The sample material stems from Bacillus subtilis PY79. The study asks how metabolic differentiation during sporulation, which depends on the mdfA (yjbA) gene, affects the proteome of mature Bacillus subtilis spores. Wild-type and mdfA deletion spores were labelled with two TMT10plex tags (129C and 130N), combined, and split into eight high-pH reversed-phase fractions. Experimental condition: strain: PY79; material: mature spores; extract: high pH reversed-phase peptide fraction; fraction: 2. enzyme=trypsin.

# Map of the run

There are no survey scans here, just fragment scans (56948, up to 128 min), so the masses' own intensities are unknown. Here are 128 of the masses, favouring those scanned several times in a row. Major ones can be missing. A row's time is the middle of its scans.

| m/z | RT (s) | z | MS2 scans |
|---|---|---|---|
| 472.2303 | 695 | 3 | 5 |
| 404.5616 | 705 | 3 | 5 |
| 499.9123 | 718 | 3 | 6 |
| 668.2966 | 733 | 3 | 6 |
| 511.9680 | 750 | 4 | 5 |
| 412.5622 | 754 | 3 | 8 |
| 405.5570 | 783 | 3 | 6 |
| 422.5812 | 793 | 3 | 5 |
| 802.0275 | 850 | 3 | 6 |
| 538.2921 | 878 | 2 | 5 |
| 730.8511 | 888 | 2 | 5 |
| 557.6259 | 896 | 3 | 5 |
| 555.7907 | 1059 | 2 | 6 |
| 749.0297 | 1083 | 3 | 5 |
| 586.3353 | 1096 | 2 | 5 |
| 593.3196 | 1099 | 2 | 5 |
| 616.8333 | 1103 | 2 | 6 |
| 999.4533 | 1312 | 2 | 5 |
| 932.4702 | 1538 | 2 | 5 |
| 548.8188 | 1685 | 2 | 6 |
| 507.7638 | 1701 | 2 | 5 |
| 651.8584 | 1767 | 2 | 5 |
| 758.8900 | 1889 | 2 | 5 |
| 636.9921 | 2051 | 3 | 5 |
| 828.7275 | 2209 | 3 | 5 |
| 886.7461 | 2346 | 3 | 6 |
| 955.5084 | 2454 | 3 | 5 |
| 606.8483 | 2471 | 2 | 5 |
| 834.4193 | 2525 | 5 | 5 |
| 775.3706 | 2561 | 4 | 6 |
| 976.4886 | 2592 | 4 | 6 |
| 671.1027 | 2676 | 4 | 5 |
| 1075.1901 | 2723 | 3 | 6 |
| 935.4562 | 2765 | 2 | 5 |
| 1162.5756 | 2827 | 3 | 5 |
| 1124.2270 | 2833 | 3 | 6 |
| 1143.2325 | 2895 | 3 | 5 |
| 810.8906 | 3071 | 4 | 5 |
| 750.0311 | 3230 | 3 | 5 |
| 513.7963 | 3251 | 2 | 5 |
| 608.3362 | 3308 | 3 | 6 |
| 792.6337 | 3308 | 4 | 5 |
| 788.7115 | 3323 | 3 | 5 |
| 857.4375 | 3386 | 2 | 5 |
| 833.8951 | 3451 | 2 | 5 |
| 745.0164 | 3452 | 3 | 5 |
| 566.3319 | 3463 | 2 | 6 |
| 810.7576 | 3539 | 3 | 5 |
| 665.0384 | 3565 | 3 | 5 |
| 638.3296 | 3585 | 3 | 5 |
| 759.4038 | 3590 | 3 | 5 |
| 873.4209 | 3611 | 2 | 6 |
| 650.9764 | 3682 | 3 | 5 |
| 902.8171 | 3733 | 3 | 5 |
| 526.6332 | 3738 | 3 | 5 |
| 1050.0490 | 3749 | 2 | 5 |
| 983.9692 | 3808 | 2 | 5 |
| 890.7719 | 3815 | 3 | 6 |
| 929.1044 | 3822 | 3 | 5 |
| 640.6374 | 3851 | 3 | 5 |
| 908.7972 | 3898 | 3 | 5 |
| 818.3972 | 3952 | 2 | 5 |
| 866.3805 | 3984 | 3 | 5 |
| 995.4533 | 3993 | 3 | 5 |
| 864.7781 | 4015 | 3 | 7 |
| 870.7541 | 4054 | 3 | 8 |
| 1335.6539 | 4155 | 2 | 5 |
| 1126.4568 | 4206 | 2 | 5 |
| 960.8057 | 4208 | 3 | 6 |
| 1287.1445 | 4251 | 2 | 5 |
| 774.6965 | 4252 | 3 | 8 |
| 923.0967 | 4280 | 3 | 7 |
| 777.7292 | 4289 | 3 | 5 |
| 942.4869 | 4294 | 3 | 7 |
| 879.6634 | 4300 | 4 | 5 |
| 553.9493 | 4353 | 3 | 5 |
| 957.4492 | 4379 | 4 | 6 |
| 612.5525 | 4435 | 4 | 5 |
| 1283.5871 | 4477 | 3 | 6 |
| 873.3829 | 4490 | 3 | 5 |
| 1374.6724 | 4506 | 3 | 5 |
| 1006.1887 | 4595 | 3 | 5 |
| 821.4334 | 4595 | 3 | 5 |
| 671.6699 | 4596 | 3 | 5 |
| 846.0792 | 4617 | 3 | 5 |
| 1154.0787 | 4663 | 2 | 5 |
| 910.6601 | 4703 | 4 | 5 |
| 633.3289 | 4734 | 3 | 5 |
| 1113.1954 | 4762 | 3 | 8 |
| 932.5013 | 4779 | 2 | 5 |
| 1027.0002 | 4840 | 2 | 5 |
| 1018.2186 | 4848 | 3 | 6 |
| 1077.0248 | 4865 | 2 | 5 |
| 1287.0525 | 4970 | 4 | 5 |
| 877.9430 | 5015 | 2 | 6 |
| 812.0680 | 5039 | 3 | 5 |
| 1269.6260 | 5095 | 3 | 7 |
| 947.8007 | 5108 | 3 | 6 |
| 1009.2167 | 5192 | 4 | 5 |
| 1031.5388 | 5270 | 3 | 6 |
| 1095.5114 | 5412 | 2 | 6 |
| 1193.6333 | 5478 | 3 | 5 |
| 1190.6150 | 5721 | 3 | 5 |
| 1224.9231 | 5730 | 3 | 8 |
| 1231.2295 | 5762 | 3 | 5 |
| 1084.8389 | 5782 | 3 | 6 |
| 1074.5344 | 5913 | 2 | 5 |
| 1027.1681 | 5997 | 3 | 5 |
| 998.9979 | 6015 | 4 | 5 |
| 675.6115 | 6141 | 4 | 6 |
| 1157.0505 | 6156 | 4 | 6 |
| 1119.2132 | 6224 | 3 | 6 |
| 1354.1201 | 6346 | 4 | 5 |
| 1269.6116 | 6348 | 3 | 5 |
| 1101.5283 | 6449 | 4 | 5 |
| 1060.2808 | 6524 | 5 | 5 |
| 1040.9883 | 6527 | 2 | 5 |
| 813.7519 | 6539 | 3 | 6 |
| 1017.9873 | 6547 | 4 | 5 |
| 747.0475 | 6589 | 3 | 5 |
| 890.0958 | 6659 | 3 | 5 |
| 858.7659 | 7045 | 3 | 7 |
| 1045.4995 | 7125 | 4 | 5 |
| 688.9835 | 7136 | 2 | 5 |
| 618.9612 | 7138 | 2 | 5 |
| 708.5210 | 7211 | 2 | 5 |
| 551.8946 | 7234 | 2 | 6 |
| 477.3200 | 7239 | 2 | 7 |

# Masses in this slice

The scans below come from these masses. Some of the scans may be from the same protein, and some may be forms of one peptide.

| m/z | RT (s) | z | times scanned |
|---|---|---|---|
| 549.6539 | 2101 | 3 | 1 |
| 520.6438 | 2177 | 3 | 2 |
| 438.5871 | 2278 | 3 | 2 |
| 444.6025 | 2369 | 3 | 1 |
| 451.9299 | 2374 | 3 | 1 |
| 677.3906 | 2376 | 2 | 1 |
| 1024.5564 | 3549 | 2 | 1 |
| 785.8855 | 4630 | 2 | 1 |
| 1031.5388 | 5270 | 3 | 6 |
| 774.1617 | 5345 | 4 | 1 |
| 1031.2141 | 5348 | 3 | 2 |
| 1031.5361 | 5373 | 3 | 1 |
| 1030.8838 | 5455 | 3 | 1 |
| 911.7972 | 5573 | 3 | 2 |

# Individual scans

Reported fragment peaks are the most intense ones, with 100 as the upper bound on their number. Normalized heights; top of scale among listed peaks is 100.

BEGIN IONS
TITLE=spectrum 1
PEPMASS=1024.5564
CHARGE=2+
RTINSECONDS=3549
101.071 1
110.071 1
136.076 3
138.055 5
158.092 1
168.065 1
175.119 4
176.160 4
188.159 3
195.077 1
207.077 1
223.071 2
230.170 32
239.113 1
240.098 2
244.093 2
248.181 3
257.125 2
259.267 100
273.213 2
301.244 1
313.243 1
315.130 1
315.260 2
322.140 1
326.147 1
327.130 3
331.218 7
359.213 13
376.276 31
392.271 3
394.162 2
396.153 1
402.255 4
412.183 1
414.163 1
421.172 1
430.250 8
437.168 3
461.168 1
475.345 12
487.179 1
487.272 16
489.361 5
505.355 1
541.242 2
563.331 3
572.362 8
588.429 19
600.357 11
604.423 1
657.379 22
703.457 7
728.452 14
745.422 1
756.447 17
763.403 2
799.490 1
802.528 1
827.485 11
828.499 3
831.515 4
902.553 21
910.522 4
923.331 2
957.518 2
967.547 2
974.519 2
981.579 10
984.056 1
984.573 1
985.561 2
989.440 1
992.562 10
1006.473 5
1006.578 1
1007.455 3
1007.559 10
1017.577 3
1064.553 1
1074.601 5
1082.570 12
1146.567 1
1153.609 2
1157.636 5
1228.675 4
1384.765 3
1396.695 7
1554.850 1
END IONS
Peptide call: [+229.1629]-EAGLGVAM[+15.9949]GN[+0.9840]AQDIVK[+229.1629] (0.99)
Peak assignments: 376.276 y1+; 475.345 y2+; 588.429 y3+; 703.457 y4+; 831.515 y5+; 902.553 y6+; 1017.577 y7+; 1074.601 y8+; 359.213 b1+; 430.250 b2+; 487.272 b3+; 600.357 b4+; 657.379 b5+; 756.447 b6+; 827.485 b7+; 974.519 b8+; 1146.567 b10+; 1157.636 y9-CH4SO+; 1228.675 y10-CH4SO+; 1384.765 y12-CH4SO+; 910.522 b8-CH4SO+; 967.547 b9-CH4SO+; 1082.570 b10-CH4SO+; 1153.609 b11-CH4SO+; 1396.695 b13-CH4SO+; 331.218 a1+; 402.255 a2+; 572.362 a4+; 728.452 a6+; 799.490 a7+; 992.562 p-CH4SO++; 244.093 internal GN[+0.9840]A; 315.130 internal N[+0.9840]AQ; 101.071 imm. Q; 230.170 cleaved tag

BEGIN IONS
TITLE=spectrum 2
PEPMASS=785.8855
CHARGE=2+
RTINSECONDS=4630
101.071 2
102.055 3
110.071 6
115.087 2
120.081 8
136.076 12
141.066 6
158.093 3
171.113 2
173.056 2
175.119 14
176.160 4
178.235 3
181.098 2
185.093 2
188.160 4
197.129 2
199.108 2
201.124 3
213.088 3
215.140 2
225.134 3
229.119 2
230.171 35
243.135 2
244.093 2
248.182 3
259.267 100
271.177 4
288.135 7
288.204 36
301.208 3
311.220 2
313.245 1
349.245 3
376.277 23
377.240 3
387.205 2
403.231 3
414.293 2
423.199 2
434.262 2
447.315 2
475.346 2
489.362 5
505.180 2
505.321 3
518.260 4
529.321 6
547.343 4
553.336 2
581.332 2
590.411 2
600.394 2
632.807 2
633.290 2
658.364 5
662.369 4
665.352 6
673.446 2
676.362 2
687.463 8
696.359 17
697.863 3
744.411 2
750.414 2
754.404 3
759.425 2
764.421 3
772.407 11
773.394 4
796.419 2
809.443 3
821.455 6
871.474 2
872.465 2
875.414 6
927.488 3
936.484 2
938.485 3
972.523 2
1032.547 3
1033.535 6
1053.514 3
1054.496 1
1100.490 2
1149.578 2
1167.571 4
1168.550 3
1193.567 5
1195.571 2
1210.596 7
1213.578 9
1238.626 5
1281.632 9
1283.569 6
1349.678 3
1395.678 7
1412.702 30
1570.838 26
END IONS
Peptide call: [+229.1629]-FGFDIEDDDIR (0.99)
Peak assignments: 175.119 y1+; 288.204 y2+; 403.231 y3+; 518.260 y4+; 633.290 y5+; 875.414 y7+; 377.240 b1+; 434.262 b2+; 581.332 b3+; 696.359 b4+; 809.443 b5+; 938.485 b6+; 1053.514 b7+; 1168.550 b8+; 1283.569 b9+; 158.093 y1-NH3+; 271.177 y2-NH3+; 349.245 a1+; 553.336 a3+; 102.055 imm. E; 120.081 imm. F; 230.171 cleaved tag

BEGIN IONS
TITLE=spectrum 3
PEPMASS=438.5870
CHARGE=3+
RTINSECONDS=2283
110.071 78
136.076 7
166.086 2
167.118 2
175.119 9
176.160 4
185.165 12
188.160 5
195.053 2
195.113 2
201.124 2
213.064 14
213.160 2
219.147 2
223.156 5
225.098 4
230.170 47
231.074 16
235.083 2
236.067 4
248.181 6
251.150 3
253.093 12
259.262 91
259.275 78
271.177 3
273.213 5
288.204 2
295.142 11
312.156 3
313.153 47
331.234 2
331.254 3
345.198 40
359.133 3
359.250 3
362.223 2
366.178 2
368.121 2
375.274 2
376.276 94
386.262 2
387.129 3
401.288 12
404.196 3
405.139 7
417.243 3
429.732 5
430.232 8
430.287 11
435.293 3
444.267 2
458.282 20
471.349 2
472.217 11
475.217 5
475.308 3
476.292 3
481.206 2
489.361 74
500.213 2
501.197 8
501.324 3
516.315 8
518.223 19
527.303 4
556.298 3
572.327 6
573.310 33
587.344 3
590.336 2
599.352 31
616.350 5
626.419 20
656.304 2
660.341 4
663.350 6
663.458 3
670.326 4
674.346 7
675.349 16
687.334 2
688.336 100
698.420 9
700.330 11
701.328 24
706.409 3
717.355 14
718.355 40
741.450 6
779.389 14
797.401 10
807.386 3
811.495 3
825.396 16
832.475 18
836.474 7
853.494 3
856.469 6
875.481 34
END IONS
Peptide call: [+229.1629]-DIN[+0.9840]DHLK[+229.1629] (0.99)
Peak assignments: 376.276 y1+; 489.361 y2+; 626.419 y3+; 741.450 y4+; 856.469 y5+; 345.198 b1+; 458.282 b2+; 573.310 b3+; 688.336 b4+; 825.396 b5+; 359.250 y1-NH3+; 471.349 y2-H2O+; 362.223 y4-H2O++; 670.326 b4-H2O+; 807.386 b5-H2O+; 404.196 b5-H2O++; 430.287 a2+; 660.341 a4+; 797.401 a5+; 366.178 internal DHL; 368.121 internal N[+0.9840]DH; 481.206 internal IN[+0.9840]DH; 110.071 imm. H; 230.170 cleaved tag

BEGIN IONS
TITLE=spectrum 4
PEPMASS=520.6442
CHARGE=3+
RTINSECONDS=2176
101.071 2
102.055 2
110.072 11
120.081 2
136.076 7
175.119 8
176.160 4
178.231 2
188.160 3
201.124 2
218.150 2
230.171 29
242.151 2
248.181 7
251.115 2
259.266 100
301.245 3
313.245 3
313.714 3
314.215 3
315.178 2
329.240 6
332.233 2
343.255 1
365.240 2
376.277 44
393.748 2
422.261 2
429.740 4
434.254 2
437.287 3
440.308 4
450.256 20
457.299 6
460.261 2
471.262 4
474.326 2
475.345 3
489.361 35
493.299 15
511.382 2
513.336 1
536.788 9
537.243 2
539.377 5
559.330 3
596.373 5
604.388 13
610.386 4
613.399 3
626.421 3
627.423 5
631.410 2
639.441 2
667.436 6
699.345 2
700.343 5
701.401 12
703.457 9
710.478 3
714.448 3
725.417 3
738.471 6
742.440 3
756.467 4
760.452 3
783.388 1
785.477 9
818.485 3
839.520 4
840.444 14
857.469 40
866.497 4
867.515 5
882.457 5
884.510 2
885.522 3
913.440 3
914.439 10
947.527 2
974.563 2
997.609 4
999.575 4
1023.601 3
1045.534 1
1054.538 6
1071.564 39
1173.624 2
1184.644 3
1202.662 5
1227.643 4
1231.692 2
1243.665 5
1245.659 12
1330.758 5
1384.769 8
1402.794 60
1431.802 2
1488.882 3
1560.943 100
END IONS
Peptide call: [+229.1629]-VQREDVDIK[+229.1629] (0.99)
Peak assignments: 376.277 y1+; 489.361 y2+; 604.388 y3+; 703.457 y4+; 818.485 y5+; 947.527 y6+; 1231.692 y8+; 329.240 b1+; 457.299 b2+; 613.399 b3+; 742.440 b4+; 857.469 b5+; 1071.564 b7+; 1184.644 b8+; 596.373 b3-NH3+; 725.417 b4-NH3+; 840.444 b5-NH3+; 1054.538 b7-NH3+; 301.245 a1+; 714.448 a4+; 101.071 imm. Q; 102.055 imm. E; 230.171 cleaved tag

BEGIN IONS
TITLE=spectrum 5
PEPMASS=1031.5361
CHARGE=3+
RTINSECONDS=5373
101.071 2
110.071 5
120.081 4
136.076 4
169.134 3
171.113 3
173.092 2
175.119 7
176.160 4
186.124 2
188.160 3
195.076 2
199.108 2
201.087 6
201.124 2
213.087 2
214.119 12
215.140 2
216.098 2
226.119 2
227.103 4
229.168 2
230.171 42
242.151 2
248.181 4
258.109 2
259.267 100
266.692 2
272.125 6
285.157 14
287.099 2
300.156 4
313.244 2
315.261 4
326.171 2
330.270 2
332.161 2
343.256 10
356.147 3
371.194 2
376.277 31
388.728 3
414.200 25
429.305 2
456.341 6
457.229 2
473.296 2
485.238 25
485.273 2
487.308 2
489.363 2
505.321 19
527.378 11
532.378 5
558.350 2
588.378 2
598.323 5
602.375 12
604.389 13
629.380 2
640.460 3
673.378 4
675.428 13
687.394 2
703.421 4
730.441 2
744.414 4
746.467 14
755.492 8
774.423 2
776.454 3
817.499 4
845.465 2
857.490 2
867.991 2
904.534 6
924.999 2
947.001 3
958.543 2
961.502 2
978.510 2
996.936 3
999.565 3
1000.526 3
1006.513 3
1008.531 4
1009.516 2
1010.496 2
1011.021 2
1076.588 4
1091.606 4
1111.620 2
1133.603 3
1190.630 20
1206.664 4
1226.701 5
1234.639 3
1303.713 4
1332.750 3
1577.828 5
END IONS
Peptide call: [+229.1629]-LIAIDM[+15.9949]DGTLLN[+0.9840]DEQLISDEN[+0.9840]RK[+229.1629] (0.60); else [+229.1629]-LIAIDM[+15.9949]DGTLLNDEQLISDEN[+0.9840]RK[+229.1629] as its M+1 isotope (0.10); else something else (0.30)
Peak assignments, assuming the first: 376.277 y1+; 532.378 y2+; 266.692 y2++; 776.454 y4+; 388.728 y4++; 978.510 y6+; 1091.606 y7+; 1332.750 y9+; 343.256 b1+; 456.341 b2+; 527.378 b3+; 640.460 b4+; 755.492 b5+; 1111.620 b9-CH4SO+; 315.261 a1+; 101.071 imm. Q; 230.171 cleaved tag

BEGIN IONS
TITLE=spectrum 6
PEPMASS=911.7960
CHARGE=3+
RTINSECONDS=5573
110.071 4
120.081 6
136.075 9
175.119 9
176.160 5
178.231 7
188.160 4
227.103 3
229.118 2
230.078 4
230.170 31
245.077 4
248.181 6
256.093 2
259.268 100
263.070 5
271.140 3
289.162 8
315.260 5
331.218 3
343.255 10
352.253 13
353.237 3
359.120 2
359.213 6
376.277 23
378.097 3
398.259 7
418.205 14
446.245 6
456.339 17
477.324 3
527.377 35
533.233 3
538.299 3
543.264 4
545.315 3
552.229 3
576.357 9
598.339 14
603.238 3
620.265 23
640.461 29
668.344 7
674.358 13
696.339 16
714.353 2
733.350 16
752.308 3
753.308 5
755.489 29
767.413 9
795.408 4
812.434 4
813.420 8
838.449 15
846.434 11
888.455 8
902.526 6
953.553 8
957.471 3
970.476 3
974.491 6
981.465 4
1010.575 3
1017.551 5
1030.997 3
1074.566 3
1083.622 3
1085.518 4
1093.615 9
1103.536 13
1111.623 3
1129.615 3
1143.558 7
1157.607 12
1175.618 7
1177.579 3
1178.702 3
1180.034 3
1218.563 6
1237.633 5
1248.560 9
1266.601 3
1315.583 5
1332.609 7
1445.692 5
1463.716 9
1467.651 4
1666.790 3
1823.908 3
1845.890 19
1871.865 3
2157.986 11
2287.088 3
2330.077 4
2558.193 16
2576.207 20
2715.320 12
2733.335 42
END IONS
Peptide call: [+229.1629]-LIAIDM[+15.9949]DGTLLNDEQLISDENR (0.99)
Peak assignments: 175.119 y1+; 289.162 y2+; 418.205 y3+; 533.233 y4+; 620.265 y5+; 733.350 y6+; 846.434 y7+; 974.491 y8+; 1103.536 y9+; 1218.563 y10+; 1332.609 y11+; 1445.692 y12+; 343.255 b1+; 456.339 b2+; 527.377 b3+; 640.461 b4+; 755.489 b5+; 902.526 b6+; 1017.551 b7+; 1074.566 b8+; 1175.618 b9+; 603.238 y5-NH3+; 957.471 y8-NH3+; 1085.518 y9-H2O+; 543.264 y9-H2O++; 1315.583 y11-NH3+; 953.553 b7-CH4SO+; 1010.575 b8-CH4SO+; 1111.623 b9-CH4SO+; 1157.607 b9-H2O+; 315.260 a1+; 359.120 internal NDE; 378.097 internal DM[+15.9949]D; 230.170 cleaved tag

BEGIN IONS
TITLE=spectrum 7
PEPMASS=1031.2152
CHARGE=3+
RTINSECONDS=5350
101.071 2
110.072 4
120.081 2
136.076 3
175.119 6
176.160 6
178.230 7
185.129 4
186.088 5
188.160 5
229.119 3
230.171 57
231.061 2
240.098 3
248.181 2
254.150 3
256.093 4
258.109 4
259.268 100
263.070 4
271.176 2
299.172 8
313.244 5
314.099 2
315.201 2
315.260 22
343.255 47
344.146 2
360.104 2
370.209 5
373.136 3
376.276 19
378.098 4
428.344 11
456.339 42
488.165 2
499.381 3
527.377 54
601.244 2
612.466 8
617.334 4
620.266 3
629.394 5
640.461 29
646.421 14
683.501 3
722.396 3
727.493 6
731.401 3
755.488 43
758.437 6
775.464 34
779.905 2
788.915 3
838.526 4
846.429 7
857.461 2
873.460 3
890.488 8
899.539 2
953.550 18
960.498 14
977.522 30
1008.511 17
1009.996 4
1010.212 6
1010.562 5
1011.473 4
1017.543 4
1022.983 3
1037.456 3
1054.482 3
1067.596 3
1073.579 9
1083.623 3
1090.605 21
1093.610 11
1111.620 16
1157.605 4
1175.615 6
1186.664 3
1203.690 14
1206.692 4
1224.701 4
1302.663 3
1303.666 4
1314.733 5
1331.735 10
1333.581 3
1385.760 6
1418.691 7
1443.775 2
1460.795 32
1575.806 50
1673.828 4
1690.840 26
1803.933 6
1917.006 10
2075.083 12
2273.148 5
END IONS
Against scan 6, this peptide measures about 358.26 Da heavier. Shared peaks include that scan's b1+, b2+, b3+, b4+, b5+, b7+ and b9+. Shifted by that mass: that scan's y11+ to 1690.840 (y12+ here), y12+ to 1803.933 (y13+ here).
Peptide call: [+229.1629]-LIAIDM[+15.9949]DGTLLN[+0.9840]DEQLISDENRK[+229.1629] (0.98)
Peak assignments: 376.276 y1+; 646.421 y3+; 775.464 y4+; 890.488 y5+; 977.522 y6+; 1090.605 y7+; 1203.690 y8+; 1460.795 y10+; 1575.806 y11+; 1690.840 y12+; 1803.933 y13+; 1917.006 y14+; 2075.083 y16+; 343.255 b1+; 456.339 b2+; 527.377 b3+; 640.461 b4+; 755.488 b5+; 1017.543 b7+; 1175.615 b9+; 629.394 y3-NH3+; 315.201 y3-NH3++; 758.437 y4-NH3+; 873.460 y5-NH3+; 960.498 y6-NH3+; 1073.579 y7-NH3+; 1186.664 y8-NH3+; 1314.733 y9-NH3+; 1443.775 y10-NH3+; 779.905 y11-NH3++; 1673.828 y12-NH3+; 2273.148 y18-CH4SO+; 838.526 b6-CH4SO+; 953.550 b7-CH4SO+; 1111.620 b9-CH4SO+; 1157.605 b9-H2O+; 1224.701 b10-CH4SO+; 315.260 a1+; 428.344 a2+; 499.381 a3+; 612.466 a4+; 727.493 a5+; 185.129 internal IA; 229.119 internal ID; 231.061 internal N[+0.9840]D; 240.098 internal EQ-H2O; 258.109 internal EQ; 263.070 internal DM[+15.9949]; 344.146 internal LN[+0.9840]D; 360.104 internal N[+0.9840]DE; 373.136 internal DEQ; 378.098 internal DM[+15.9949]D; 488.165 internal N[+0.9840]DEQ; 101.071 imm. Q; 230.171 cleaved tag

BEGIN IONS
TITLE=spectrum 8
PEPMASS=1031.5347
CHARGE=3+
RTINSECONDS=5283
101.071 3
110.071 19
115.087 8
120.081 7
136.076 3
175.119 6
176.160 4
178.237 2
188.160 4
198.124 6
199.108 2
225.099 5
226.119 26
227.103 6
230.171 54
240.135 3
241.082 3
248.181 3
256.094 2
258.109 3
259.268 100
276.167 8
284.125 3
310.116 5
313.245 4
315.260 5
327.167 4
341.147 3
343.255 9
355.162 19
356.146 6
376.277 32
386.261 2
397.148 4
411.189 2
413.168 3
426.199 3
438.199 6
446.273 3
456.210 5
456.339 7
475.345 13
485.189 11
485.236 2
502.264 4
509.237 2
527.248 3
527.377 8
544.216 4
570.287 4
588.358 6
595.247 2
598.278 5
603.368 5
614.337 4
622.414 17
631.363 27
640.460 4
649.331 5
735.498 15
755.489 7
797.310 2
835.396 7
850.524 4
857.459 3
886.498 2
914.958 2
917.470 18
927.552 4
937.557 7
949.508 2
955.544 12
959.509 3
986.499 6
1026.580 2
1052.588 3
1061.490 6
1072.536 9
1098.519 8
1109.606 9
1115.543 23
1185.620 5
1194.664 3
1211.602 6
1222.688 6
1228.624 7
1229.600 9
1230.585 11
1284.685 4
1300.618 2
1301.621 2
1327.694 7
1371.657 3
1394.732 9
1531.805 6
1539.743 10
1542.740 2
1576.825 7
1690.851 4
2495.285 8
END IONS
Peptide call: [+229.1629]-LIAIDM[+15.9949]DGTLLN[+0.9840]DEQLISDEN[+0.9840]RK[+229.1629] (0.15); else [+229.1629]-LIAIDM[+15.9949]DGTLLNDEQ[+0.9840]LISDENRK[+229.1629] as its M+1 isotope (0.15); else [+229.1629]-LIAIDM[+15.9949]DGTLLN[+0.9840]DEQLISDENRK[+229.1629] as its M+1 isotope (0.15); else [+229.1629]-LIAIDM[+15.9949]DGTLLN[+0.9840]DEQ[+0.9840]LISDENRK[+229.1629] (0.10); else something else (0.45)
Peak assignments, assuming the first: 376.277 y1+; 959.509 y14++; 343.255 b1+; 456.339 b2+; 527.377 b3+; 640.460 b4+; 755.489 b5+; 315.260 a1+; 101.071 imm. Q; 230.171 cleaved tag

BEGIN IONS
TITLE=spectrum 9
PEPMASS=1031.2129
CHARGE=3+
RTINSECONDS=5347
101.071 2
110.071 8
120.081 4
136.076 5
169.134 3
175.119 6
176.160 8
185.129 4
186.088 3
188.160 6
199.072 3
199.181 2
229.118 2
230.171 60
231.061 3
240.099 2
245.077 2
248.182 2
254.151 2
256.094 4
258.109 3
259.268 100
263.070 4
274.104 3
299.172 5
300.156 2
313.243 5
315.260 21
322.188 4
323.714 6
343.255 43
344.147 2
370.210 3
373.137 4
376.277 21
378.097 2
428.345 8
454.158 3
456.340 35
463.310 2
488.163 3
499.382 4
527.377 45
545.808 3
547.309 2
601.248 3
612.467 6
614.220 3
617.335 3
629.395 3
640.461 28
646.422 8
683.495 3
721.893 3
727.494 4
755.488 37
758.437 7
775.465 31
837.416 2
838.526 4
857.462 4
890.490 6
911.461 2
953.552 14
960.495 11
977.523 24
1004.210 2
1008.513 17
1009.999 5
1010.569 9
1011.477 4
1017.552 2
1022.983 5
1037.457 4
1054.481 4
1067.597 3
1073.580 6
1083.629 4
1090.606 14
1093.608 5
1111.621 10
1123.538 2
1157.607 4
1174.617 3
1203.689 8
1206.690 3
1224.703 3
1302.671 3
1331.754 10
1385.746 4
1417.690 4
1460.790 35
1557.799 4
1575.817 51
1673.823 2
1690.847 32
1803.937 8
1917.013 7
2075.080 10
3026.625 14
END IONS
Same precursor as scan 7 and at about the same time. The peaks in common include scan 7's y7+, y8+, y10+, y11+, y12+, y13+, y14+ and y16+.
Peptide call: [+229.1629]-LIAIDM[+15.9949]DGTLLN[+0.9840]DEQLISDENRK[+229.1629] (0.99)
Peak assignments: 376.277 y1+; 646.422 y3+; 323.714 y3++; 775.465 y4+; 890.490 y5+; 977.523 y6+; 1090.606 y7+; 545.808 y7++; 1203.689 y8+; 1331.754 y9+; 1460.790 y10+; 1575.817 y11+; 1690.847 y12+; 1803.937 y13+; 1917.013 y14+; 2075.080 y16+; 343.255 b1+; 456.340 b2+; 527.377 b3+; 640.461 b4+; 755.488 b5+; 1017.552 b7+; 629.395 y3-NH3+; 758.437 y4-NH3+; 960.495 y6-NH3+; 1073.580 y7-NH3+; 721.893 y10-H2O++; 1557.799 y11-H2O+; 1673.823 y12-NH3+; 837.416 y12-NH3++; 838.526 b6-CH4SO+; 953.552 b7-CH4SO+; 1010.569 b8-CH4SO+; 1111.621 b9-CH4SO+; 1157.607 b9-H2O+; 1224.703 b10-CH4SO+; 315.260 a1+; 428.345 a2+; 499.382 a3+; 612.467 a4+; 727.494 a5+; 185.129 internal IA; 229.118 internal ID; 231.061 internal N[+0.9840]D; 240.099 internal EQ-H2O; 245.077 internal DE; 256.094 internal DGT-H2O; 258.109 internal EQ; 263.070 internal DM[+15.9949]; 274.104 internal DGT; 300.156 internal AID; 344.147 internal LN[+0.9840]D; 373.137 internal DEQ; 378.097 internal DM[+15.9949]D; 488.163 internal N[+0.9840]DEQ; 101.071 imm. Q; 230.171 cleaved tag

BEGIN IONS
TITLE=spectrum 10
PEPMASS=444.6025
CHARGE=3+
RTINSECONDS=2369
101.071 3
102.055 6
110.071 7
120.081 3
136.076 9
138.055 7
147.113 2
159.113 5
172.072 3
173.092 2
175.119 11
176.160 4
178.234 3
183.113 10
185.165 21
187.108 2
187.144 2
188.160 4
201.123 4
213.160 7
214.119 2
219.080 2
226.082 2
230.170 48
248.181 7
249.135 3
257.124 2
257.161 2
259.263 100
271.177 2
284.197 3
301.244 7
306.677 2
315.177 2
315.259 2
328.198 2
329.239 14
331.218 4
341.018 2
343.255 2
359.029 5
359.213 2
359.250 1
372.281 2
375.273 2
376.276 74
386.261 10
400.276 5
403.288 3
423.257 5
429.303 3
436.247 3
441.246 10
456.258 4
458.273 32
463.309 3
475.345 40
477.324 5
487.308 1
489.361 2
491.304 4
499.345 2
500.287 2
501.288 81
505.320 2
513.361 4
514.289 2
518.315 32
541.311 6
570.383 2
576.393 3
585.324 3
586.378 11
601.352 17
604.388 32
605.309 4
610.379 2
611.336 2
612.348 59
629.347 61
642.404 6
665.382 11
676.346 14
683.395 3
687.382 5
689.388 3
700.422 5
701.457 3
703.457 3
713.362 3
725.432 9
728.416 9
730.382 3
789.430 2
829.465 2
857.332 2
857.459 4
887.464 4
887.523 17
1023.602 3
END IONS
Peptide call: [+229.1629]-VGDQVEVK[+229.1629] (0.99)
Peak assignments: 376.276 y1+; 475.345 y2+; 604.388 y3+; 703.457 y4+; 329.239 b1+; 386.261 b2+; 501.288 b3+; 629.347 b4+; 728.416 b5+; 857.459 b6+; 359.250 y1-NH3+; 586.378 y3-H2O+; 611.336 b4-H2O+; 301.244 a1+; 601.352 a4+; 700.422 a5+; 829.465 a6+; 101.071 imm. Q; 102.055 imm. E; 230.170 cleaved tag

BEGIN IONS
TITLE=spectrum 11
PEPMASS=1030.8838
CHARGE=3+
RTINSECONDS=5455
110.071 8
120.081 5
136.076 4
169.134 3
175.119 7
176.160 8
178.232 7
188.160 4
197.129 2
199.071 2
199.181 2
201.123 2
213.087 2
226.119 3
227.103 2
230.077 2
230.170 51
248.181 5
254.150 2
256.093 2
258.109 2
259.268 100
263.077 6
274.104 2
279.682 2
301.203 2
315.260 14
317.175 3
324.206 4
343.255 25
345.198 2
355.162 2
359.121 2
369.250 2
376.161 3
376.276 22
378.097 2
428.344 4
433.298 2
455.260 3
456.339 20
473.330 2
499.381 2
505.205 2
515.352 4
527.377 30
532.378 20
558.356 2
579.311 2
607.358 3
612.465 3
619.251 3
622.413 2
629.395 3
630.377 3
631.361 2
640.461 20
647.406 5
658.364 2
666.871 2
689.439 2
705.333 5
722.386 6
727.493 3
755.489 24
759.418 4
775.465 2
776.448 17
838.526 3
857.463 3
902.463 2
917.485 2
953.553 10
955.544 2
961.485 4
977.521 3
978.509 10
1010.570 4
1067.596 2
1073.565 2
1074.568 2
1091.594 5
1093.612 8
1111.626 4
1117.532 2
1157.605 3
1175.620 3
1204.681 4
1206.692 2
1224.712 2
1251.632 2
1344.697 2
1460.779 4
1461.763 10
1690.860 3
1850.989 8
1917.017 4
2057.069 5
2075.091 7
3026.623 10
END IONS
Against scan 9, the neutral mass is about 0.99 Da lighter. Shared peaks include that scan's b1+, b2+, b3+, b4+, b5+, y1+, y4+ and y6+.
Peptide call: [+229.1629]-LIAIDM[+15.9949]DGTLLNDEQLISDENRK[+229.1629] (0.99)
Peak assignments: 376.276 y1+; 532.378 y2+; 775.465 y4+; 977.521 y6+; 343.255 b1+; 456.339 b2+; 527.377 b3+; 640.461 b4+; 755.489 b5+; 1074.568 b8+; 1175.620 b9+; 515.352 y2-NH3+; 629.395 y3-NH3+; 722.386 y10-NH3++; 2057.069 y16-NH3+; 838.526 b6-CH4SO+; 953.553 b7-CH4SO+; 1010.570 b8-CH4SO+; 1111.626 b9-CH4SO+; 1157.605 b9-H2O+; 1224.712 b10-CH4SO+; 315.260 a1+; 428.344 a2+; 499.381 a3+; 612.465 a4+; 727.493 a5+; 256.093 internal DGT-H2O; 274.104 internal DGT; 359.121 internal NDE; 378.097 internal DM[+15.9949]D; 230.170 cleaved tag

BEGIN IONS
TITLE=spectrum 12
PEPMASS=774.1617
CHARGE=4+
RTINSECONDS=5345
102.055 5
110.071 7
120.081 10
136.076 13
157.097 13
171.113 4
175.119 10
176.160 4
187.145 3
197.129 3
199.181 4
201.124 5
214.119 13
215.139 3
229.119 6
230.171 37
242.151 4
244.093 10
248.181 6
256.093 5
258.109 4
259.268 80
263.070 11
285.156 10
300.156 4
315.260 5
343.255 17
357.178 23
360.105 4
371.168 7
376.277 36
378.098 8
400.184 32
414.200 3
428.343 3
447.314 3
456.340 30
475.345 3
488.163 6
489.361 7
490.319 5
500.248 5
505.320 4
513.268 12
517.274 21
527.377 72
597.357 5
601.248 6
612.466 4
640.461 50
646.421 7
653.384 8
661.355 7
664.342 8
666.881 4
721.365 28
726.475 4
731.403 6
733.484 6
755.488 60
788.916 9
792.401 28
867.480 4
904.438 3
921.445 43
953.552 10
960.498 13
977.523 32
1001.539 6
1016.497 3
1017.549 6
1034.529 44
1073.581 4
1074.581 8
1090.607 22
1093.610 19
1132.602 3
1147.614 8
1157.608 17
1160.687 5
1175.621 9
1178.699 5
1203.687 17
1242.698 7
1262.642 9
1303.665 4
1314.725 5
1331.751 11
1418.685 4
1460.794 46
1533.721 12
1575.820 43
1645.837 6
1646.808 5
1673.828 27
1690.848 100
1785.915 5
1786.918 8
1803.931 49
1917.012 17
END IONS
Peptide call: [+229.1629]-LIAIDM[+15.9949]DGTLLN[+0.9840]DEQLISDENRK[+229.1629] as its M+2 isotope (0.75); else [+229.1629]-LIAIDM[+15.9949]DGTLLNDEQ[+0.9840]LISDENRK[+229.1629] as its M+2 isotope (0.15)
Peak assignments, assuming the first: 376.277 y1+; 646.421 y3+; 977.523 y6+; 1090.607 y7+; 1203.687 y8+; 1331.751 y9+; 1460.794 y10+; 1575.820 y11+; 1690.848 y12+; 1803.931 y13+; 1917.012 y14+; 343.255 b1+; 456.340 b2+; 527.377 b3+; 640.461 b4+; 755.488 b5+; 1017.549 b7+; 1074.581 b8+; 1175.621 b9+; 960.498 y6-NH3+; 1073.581 y7-NH3+; 1314.725 y9-NH3+; 1673.828 y12-NH3+; 1785.915 y13-H2O+; 1786.918 y13-NH3+; 953.552 b7-CH4SO+; 1157.608 b9-H2O+; 315.260 a1+; 428.343 a2+; 612.466 a4+; 187.145 internal TL-CO; 197.129 internal TL-H2O; 201.124 internal IS; 215.139 internal TL; 229.119 internal ID; 242.151 internal QL; 244.093 internal EN; 258.109 internal EQ; 263.070 internal DM[+15.9949]; 300.156 internal AID; 360.105 internal N[+0.9840]DE; 378.098 internal DM[+15.9949]D; 488.163 internal N[+0.9840]DEQ; 102.055 imm. E; 230.171 cleaved tag

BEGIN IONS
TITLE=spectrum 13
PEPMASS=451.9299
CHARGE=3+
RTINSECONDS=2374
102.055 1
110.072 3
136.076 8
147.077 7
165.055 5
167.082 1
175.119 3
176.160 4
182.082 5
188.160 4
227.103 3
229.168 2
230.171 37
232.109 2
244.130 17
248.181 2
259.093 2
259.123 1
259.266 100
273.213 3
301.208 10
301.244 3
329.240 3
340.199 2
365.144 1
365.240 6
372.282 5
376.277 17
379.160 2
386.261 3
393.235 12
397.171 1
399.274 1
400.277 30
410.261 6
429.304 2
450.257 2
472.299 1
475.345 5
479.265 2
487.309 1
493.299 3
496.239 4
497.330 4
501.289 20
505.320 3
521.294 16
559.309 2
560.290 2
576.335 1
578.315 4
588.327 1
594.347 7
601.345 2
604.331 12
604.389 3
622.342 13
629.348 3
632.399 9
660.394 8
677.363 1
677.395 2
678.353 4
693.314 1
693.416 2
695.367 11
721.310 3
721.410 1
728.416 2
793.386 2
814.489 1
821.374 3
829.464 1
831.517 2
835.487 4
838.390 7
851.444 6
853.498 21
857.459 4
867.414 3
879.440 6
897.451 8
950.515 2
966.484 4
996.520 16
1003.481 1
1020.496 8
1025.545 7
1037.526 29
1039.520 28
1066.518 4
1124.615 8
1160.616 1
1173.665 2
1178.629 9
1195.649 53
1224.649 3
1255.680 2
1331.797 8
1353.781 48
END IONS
Peptide call: [+229.1629]-VGDQVEVK[+229.1629], carrying a sodium ion in place of a proton (+21.982 Da) at an undetermined site (0.40); else something else (0.60)
Peak assignments: 376.277 y1+; 475.345 y2+; 853.498 y5+; 1025.545 y7+; 329.240 b1+; 386.261 b2+; 501.289 b3+; 629.348 b4+; 728.416 b5+; 879.440 b6+; 835.487 y5-H2O+; 950.515 y6-H2O+; 301.244 a1+; 851.444 a6+; 677.395 p++; 1353.781 p+; 230.171 cleaved tag

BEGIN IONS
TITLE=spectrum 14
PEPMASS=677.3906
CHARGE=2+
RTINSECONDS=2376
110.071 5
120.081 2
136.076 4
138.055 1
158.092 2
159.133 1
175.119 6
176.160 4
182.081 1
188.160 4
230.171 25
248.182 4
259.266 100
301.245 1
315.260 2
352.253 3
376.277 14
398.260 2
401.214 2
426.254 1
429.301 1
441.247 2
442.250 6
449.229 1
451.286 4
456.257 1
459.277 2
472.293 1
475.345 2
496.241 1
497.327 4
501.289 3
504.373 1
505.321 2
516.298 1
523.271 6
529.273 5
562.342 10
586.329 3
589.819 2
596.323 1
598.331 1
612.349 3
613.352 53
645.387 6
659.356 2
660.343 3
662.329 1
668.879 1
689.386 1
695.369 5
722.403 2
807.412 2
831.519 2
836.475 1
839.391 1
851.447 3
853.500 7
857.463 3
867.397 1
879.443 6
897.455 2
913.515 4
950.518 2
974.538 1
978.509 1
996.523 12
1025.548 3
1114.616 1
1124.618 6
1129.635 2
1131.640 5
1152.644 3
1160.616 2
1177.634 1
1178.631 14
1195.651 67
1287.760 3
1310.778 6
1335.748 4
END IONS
Peptide call: [+229.1629]-VGDQVEVK[+229.1629] + a sodium ion in place of a proton (+21.982 Da) (site open) (0.35); else something else (0.65)
Peak assignments: 376.277 y1+; 475.345 y2+; 831.519 y5+; 1025.548 y7+; 523.271 b3+; 879.443 b6+; 978.509 b7+; 950.518 y6-H2O+; 301.245 a1+; 851.447 a6+; 668.879 p-NH3++; 230.171 cleaved tag

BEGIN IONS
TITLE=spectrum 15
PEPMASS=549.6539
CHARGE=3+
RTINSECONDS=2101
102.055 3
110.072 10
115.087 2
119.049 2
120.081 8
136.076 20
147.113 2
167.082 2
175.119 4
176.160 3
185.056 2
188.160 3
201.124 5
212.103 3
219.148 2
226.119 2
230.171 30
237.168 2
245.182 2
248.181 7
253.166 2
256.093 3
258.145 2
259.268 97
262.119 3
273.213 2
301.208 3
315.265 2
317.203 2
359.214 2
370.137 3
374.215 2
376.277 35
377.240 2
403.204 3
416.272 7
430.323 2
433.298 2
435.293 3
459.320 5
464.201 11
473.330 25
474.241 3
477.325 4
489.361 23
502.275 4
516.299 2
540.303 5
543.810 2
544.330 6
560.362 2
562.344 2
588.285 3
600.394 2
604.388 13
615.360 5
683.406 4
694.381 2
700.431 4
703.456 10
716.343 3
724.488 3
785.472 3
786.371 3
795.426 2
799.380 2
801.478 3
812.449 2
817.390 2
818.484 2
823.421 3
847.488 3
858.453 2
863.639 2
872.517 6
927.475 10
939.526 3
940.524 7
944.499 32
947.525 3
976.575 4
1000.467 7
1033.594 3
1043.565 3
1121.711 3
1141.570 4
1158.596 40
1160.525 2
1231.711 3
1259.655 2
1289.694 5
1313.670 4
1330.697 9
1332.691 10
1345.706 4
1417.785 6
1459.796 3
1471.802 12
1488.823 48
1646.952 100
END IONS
Compared with scan 4, this peptide measures about 87.03 Da heavier. The peaks in common include that scan's y1+, y2+, y3+, y4+, y5+ and y6+. Shifted by that mass: scan 4's b1+ to 416.272 (b2+ here), b2+ to 544.330 (b3+ here), b3+ to 700.431 (b4+ here), b5+ to 944.499 (b6+ here), b7+ to 1158.596 (b8+ here).
Peptide call: [+229.1629]-SVQREDVDIK[+229.1629] (0.99)
Peak assignments: 376.277 y1+; 489.361 y2+; 245.182 y2++; 604.388 y3+; 703.456 y4+; 818.484 y5+; 947.525 y6+; 317.203 b1+; 416.272 b2+; 544.330 b3+; 700.431 b4+; 944.499 b6+; 1043.565 b7+; 1158.596 b8+; 683.406 b4-NH3+; 812.449 b5-NH3+; 927.475 b6-NH3+; 1141.570 b8-NH3+; 1646.952 p+; 102.055 imm. E; 230.171 cleaved tag

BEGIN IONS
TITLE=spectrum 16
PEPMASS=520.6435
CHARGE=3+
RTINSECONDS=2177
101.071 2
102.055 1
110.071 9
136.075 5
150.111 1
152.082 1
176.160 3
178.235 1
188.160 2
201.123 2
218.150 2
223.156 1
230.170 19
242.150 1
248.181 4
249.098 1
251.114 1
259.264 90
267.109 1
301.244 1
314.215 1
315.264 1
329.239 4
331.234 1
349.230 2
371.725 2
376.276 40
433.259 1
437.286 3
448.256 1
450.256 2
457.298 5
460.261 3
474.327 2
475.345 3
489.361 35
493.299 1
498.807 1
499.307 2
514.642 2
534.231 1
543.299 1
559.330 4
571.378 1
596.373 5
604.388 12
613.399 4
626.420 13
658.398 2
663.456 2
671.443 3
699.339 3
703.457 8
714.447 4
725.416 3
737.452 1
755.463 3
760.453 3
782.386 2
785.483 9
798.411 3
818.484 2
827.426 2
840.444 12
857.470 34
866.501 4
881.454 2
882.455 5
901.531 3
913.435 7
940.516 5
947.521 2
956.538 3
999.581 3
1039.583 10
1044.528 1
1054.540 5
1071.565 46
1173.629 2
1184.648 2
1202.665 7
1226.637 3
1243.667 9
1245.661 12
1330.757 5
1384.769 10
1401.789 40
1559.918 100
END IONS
Same precursor as scan 4 and at about the same time. Recurring here: scan 4's b7+, b8+, y1+, y2+, y3+, y4+, y5+ and y6+.
Peptide call: [+229.1629]-VQREDVDIK[+229.1629] (0.99)
Peak assignments: 376.276 y1+; 489.361 y2+; 604.388 y3+; 703.457 y4+; 818.484 y5+; 947.521 y6+; 329.239 b1+; 457.298 b2+; 613.399 b3+; 371.725 b4++; 857.470 b5+; 956.538 b6+; 1071.565 b7+; 1184.648 b8+; 596.373 b3-NH3+; 725.416 b4-NH3+; 840.444 b5-NH3+; 1054.540 b7-NH3+; 301.244 a1+; 514.642 p-H2O+++; 1559.918 p+; 101.071 imm. Q; 102.055 imm. E; 230.170 cleaved tag

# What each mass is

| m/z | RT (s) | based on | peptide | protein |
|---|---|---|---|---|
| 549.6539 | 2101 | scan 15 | [+229.1629]-SVQREDVDIK[+229.1629] | ycsE |
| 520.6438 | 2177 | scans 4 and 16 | [+229.1629]-VQREDVDIK[+229.1629] | ycsE |
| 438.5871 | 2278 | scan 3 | [+229.1629]-DIN[+0.9840]DHLK[+229.1629] | yabR |
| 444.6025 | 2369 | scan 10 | [+229.1629]-VGDQVEVK[+229.1629] | yabR |
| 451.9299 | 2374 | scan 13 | [+229.1629]-VGDQVEVK[+229.1629] with a sodium ion in place of a proton (+21.982 Da); the site is not settled (only a guess) | yabR, if the peptide is right |
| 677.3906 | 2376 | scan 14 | [+229.1629]-VGDQVEVK[+229.1629] + a sodium ion in place of a proton (+21.982 Da) (site open) (only a guess) | yabR, if the peptide is right |
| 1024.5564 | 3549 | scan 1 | [+229.1629]-EAGLGVAM[+15.9949]GN[+0.9840]AQDIVK[+229.1629] | ycsE |
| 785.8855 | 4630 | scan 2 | [+229.1629]-FGFDIEDDDIR | ycsE |
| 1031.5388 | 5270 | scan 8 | [+229.1629]-LIAIDM[+15.9949]DGTLLN[+0.9840]DEQLISDEN[+0.9840]RK[+229.1629] (only a guess) | ycsE, if the peptide is right |
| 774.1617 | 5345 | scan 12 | [+229.1629]-LIAIDM[+15.9949]DGTLLN[+0.9840]DEQLISDENRK[+229.1629] as its M+2 isotope (uncertain) | ycsE |
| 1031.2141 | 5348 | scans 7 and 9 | [+229.1629]-LIAIDM[+15.9949]DGTLLN[+0.9840]DEQLISDENRK[+229.1629] | ycsE |
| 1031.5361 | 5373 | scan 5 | [+229.1629]-LIAIDM[+15.9949]DGTLLN[+0.9840]DEQLISDEN[+0.9840]RK[+229.1629] (uncertain) | ycsE, if the peptide is right |
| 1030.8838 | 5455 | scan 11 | [+229.1629]-LIAIDM[+15.9949]DGTLLNDEQLISDENRK[+229.1629] | ycsE |
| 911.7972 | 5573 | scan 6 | [+229.1629]-LIAIDM[+15.9949]DGTLLNDEQLISDENR | ycsE |

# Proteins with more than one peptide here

- Scans 1, 2, 4, 6, 7, 9, 11, 12, 15 and 16: 6 peptides of 5-amino-6-(5-phospho-D-ribitylamino)uracil phosphatase YcsE (ycsE, P42962). These scans cover residues 2-34, 135-145 and 210-225 of its 249 residues. Scans 5 and 8 may belong here too.
- Scans 3 and 10: 2 peptides of Uncharacterized protein YabR (yabR, P37560). These scans cover residues 45-59 of its 128 residues. Scans 13 and 14 may belong here too.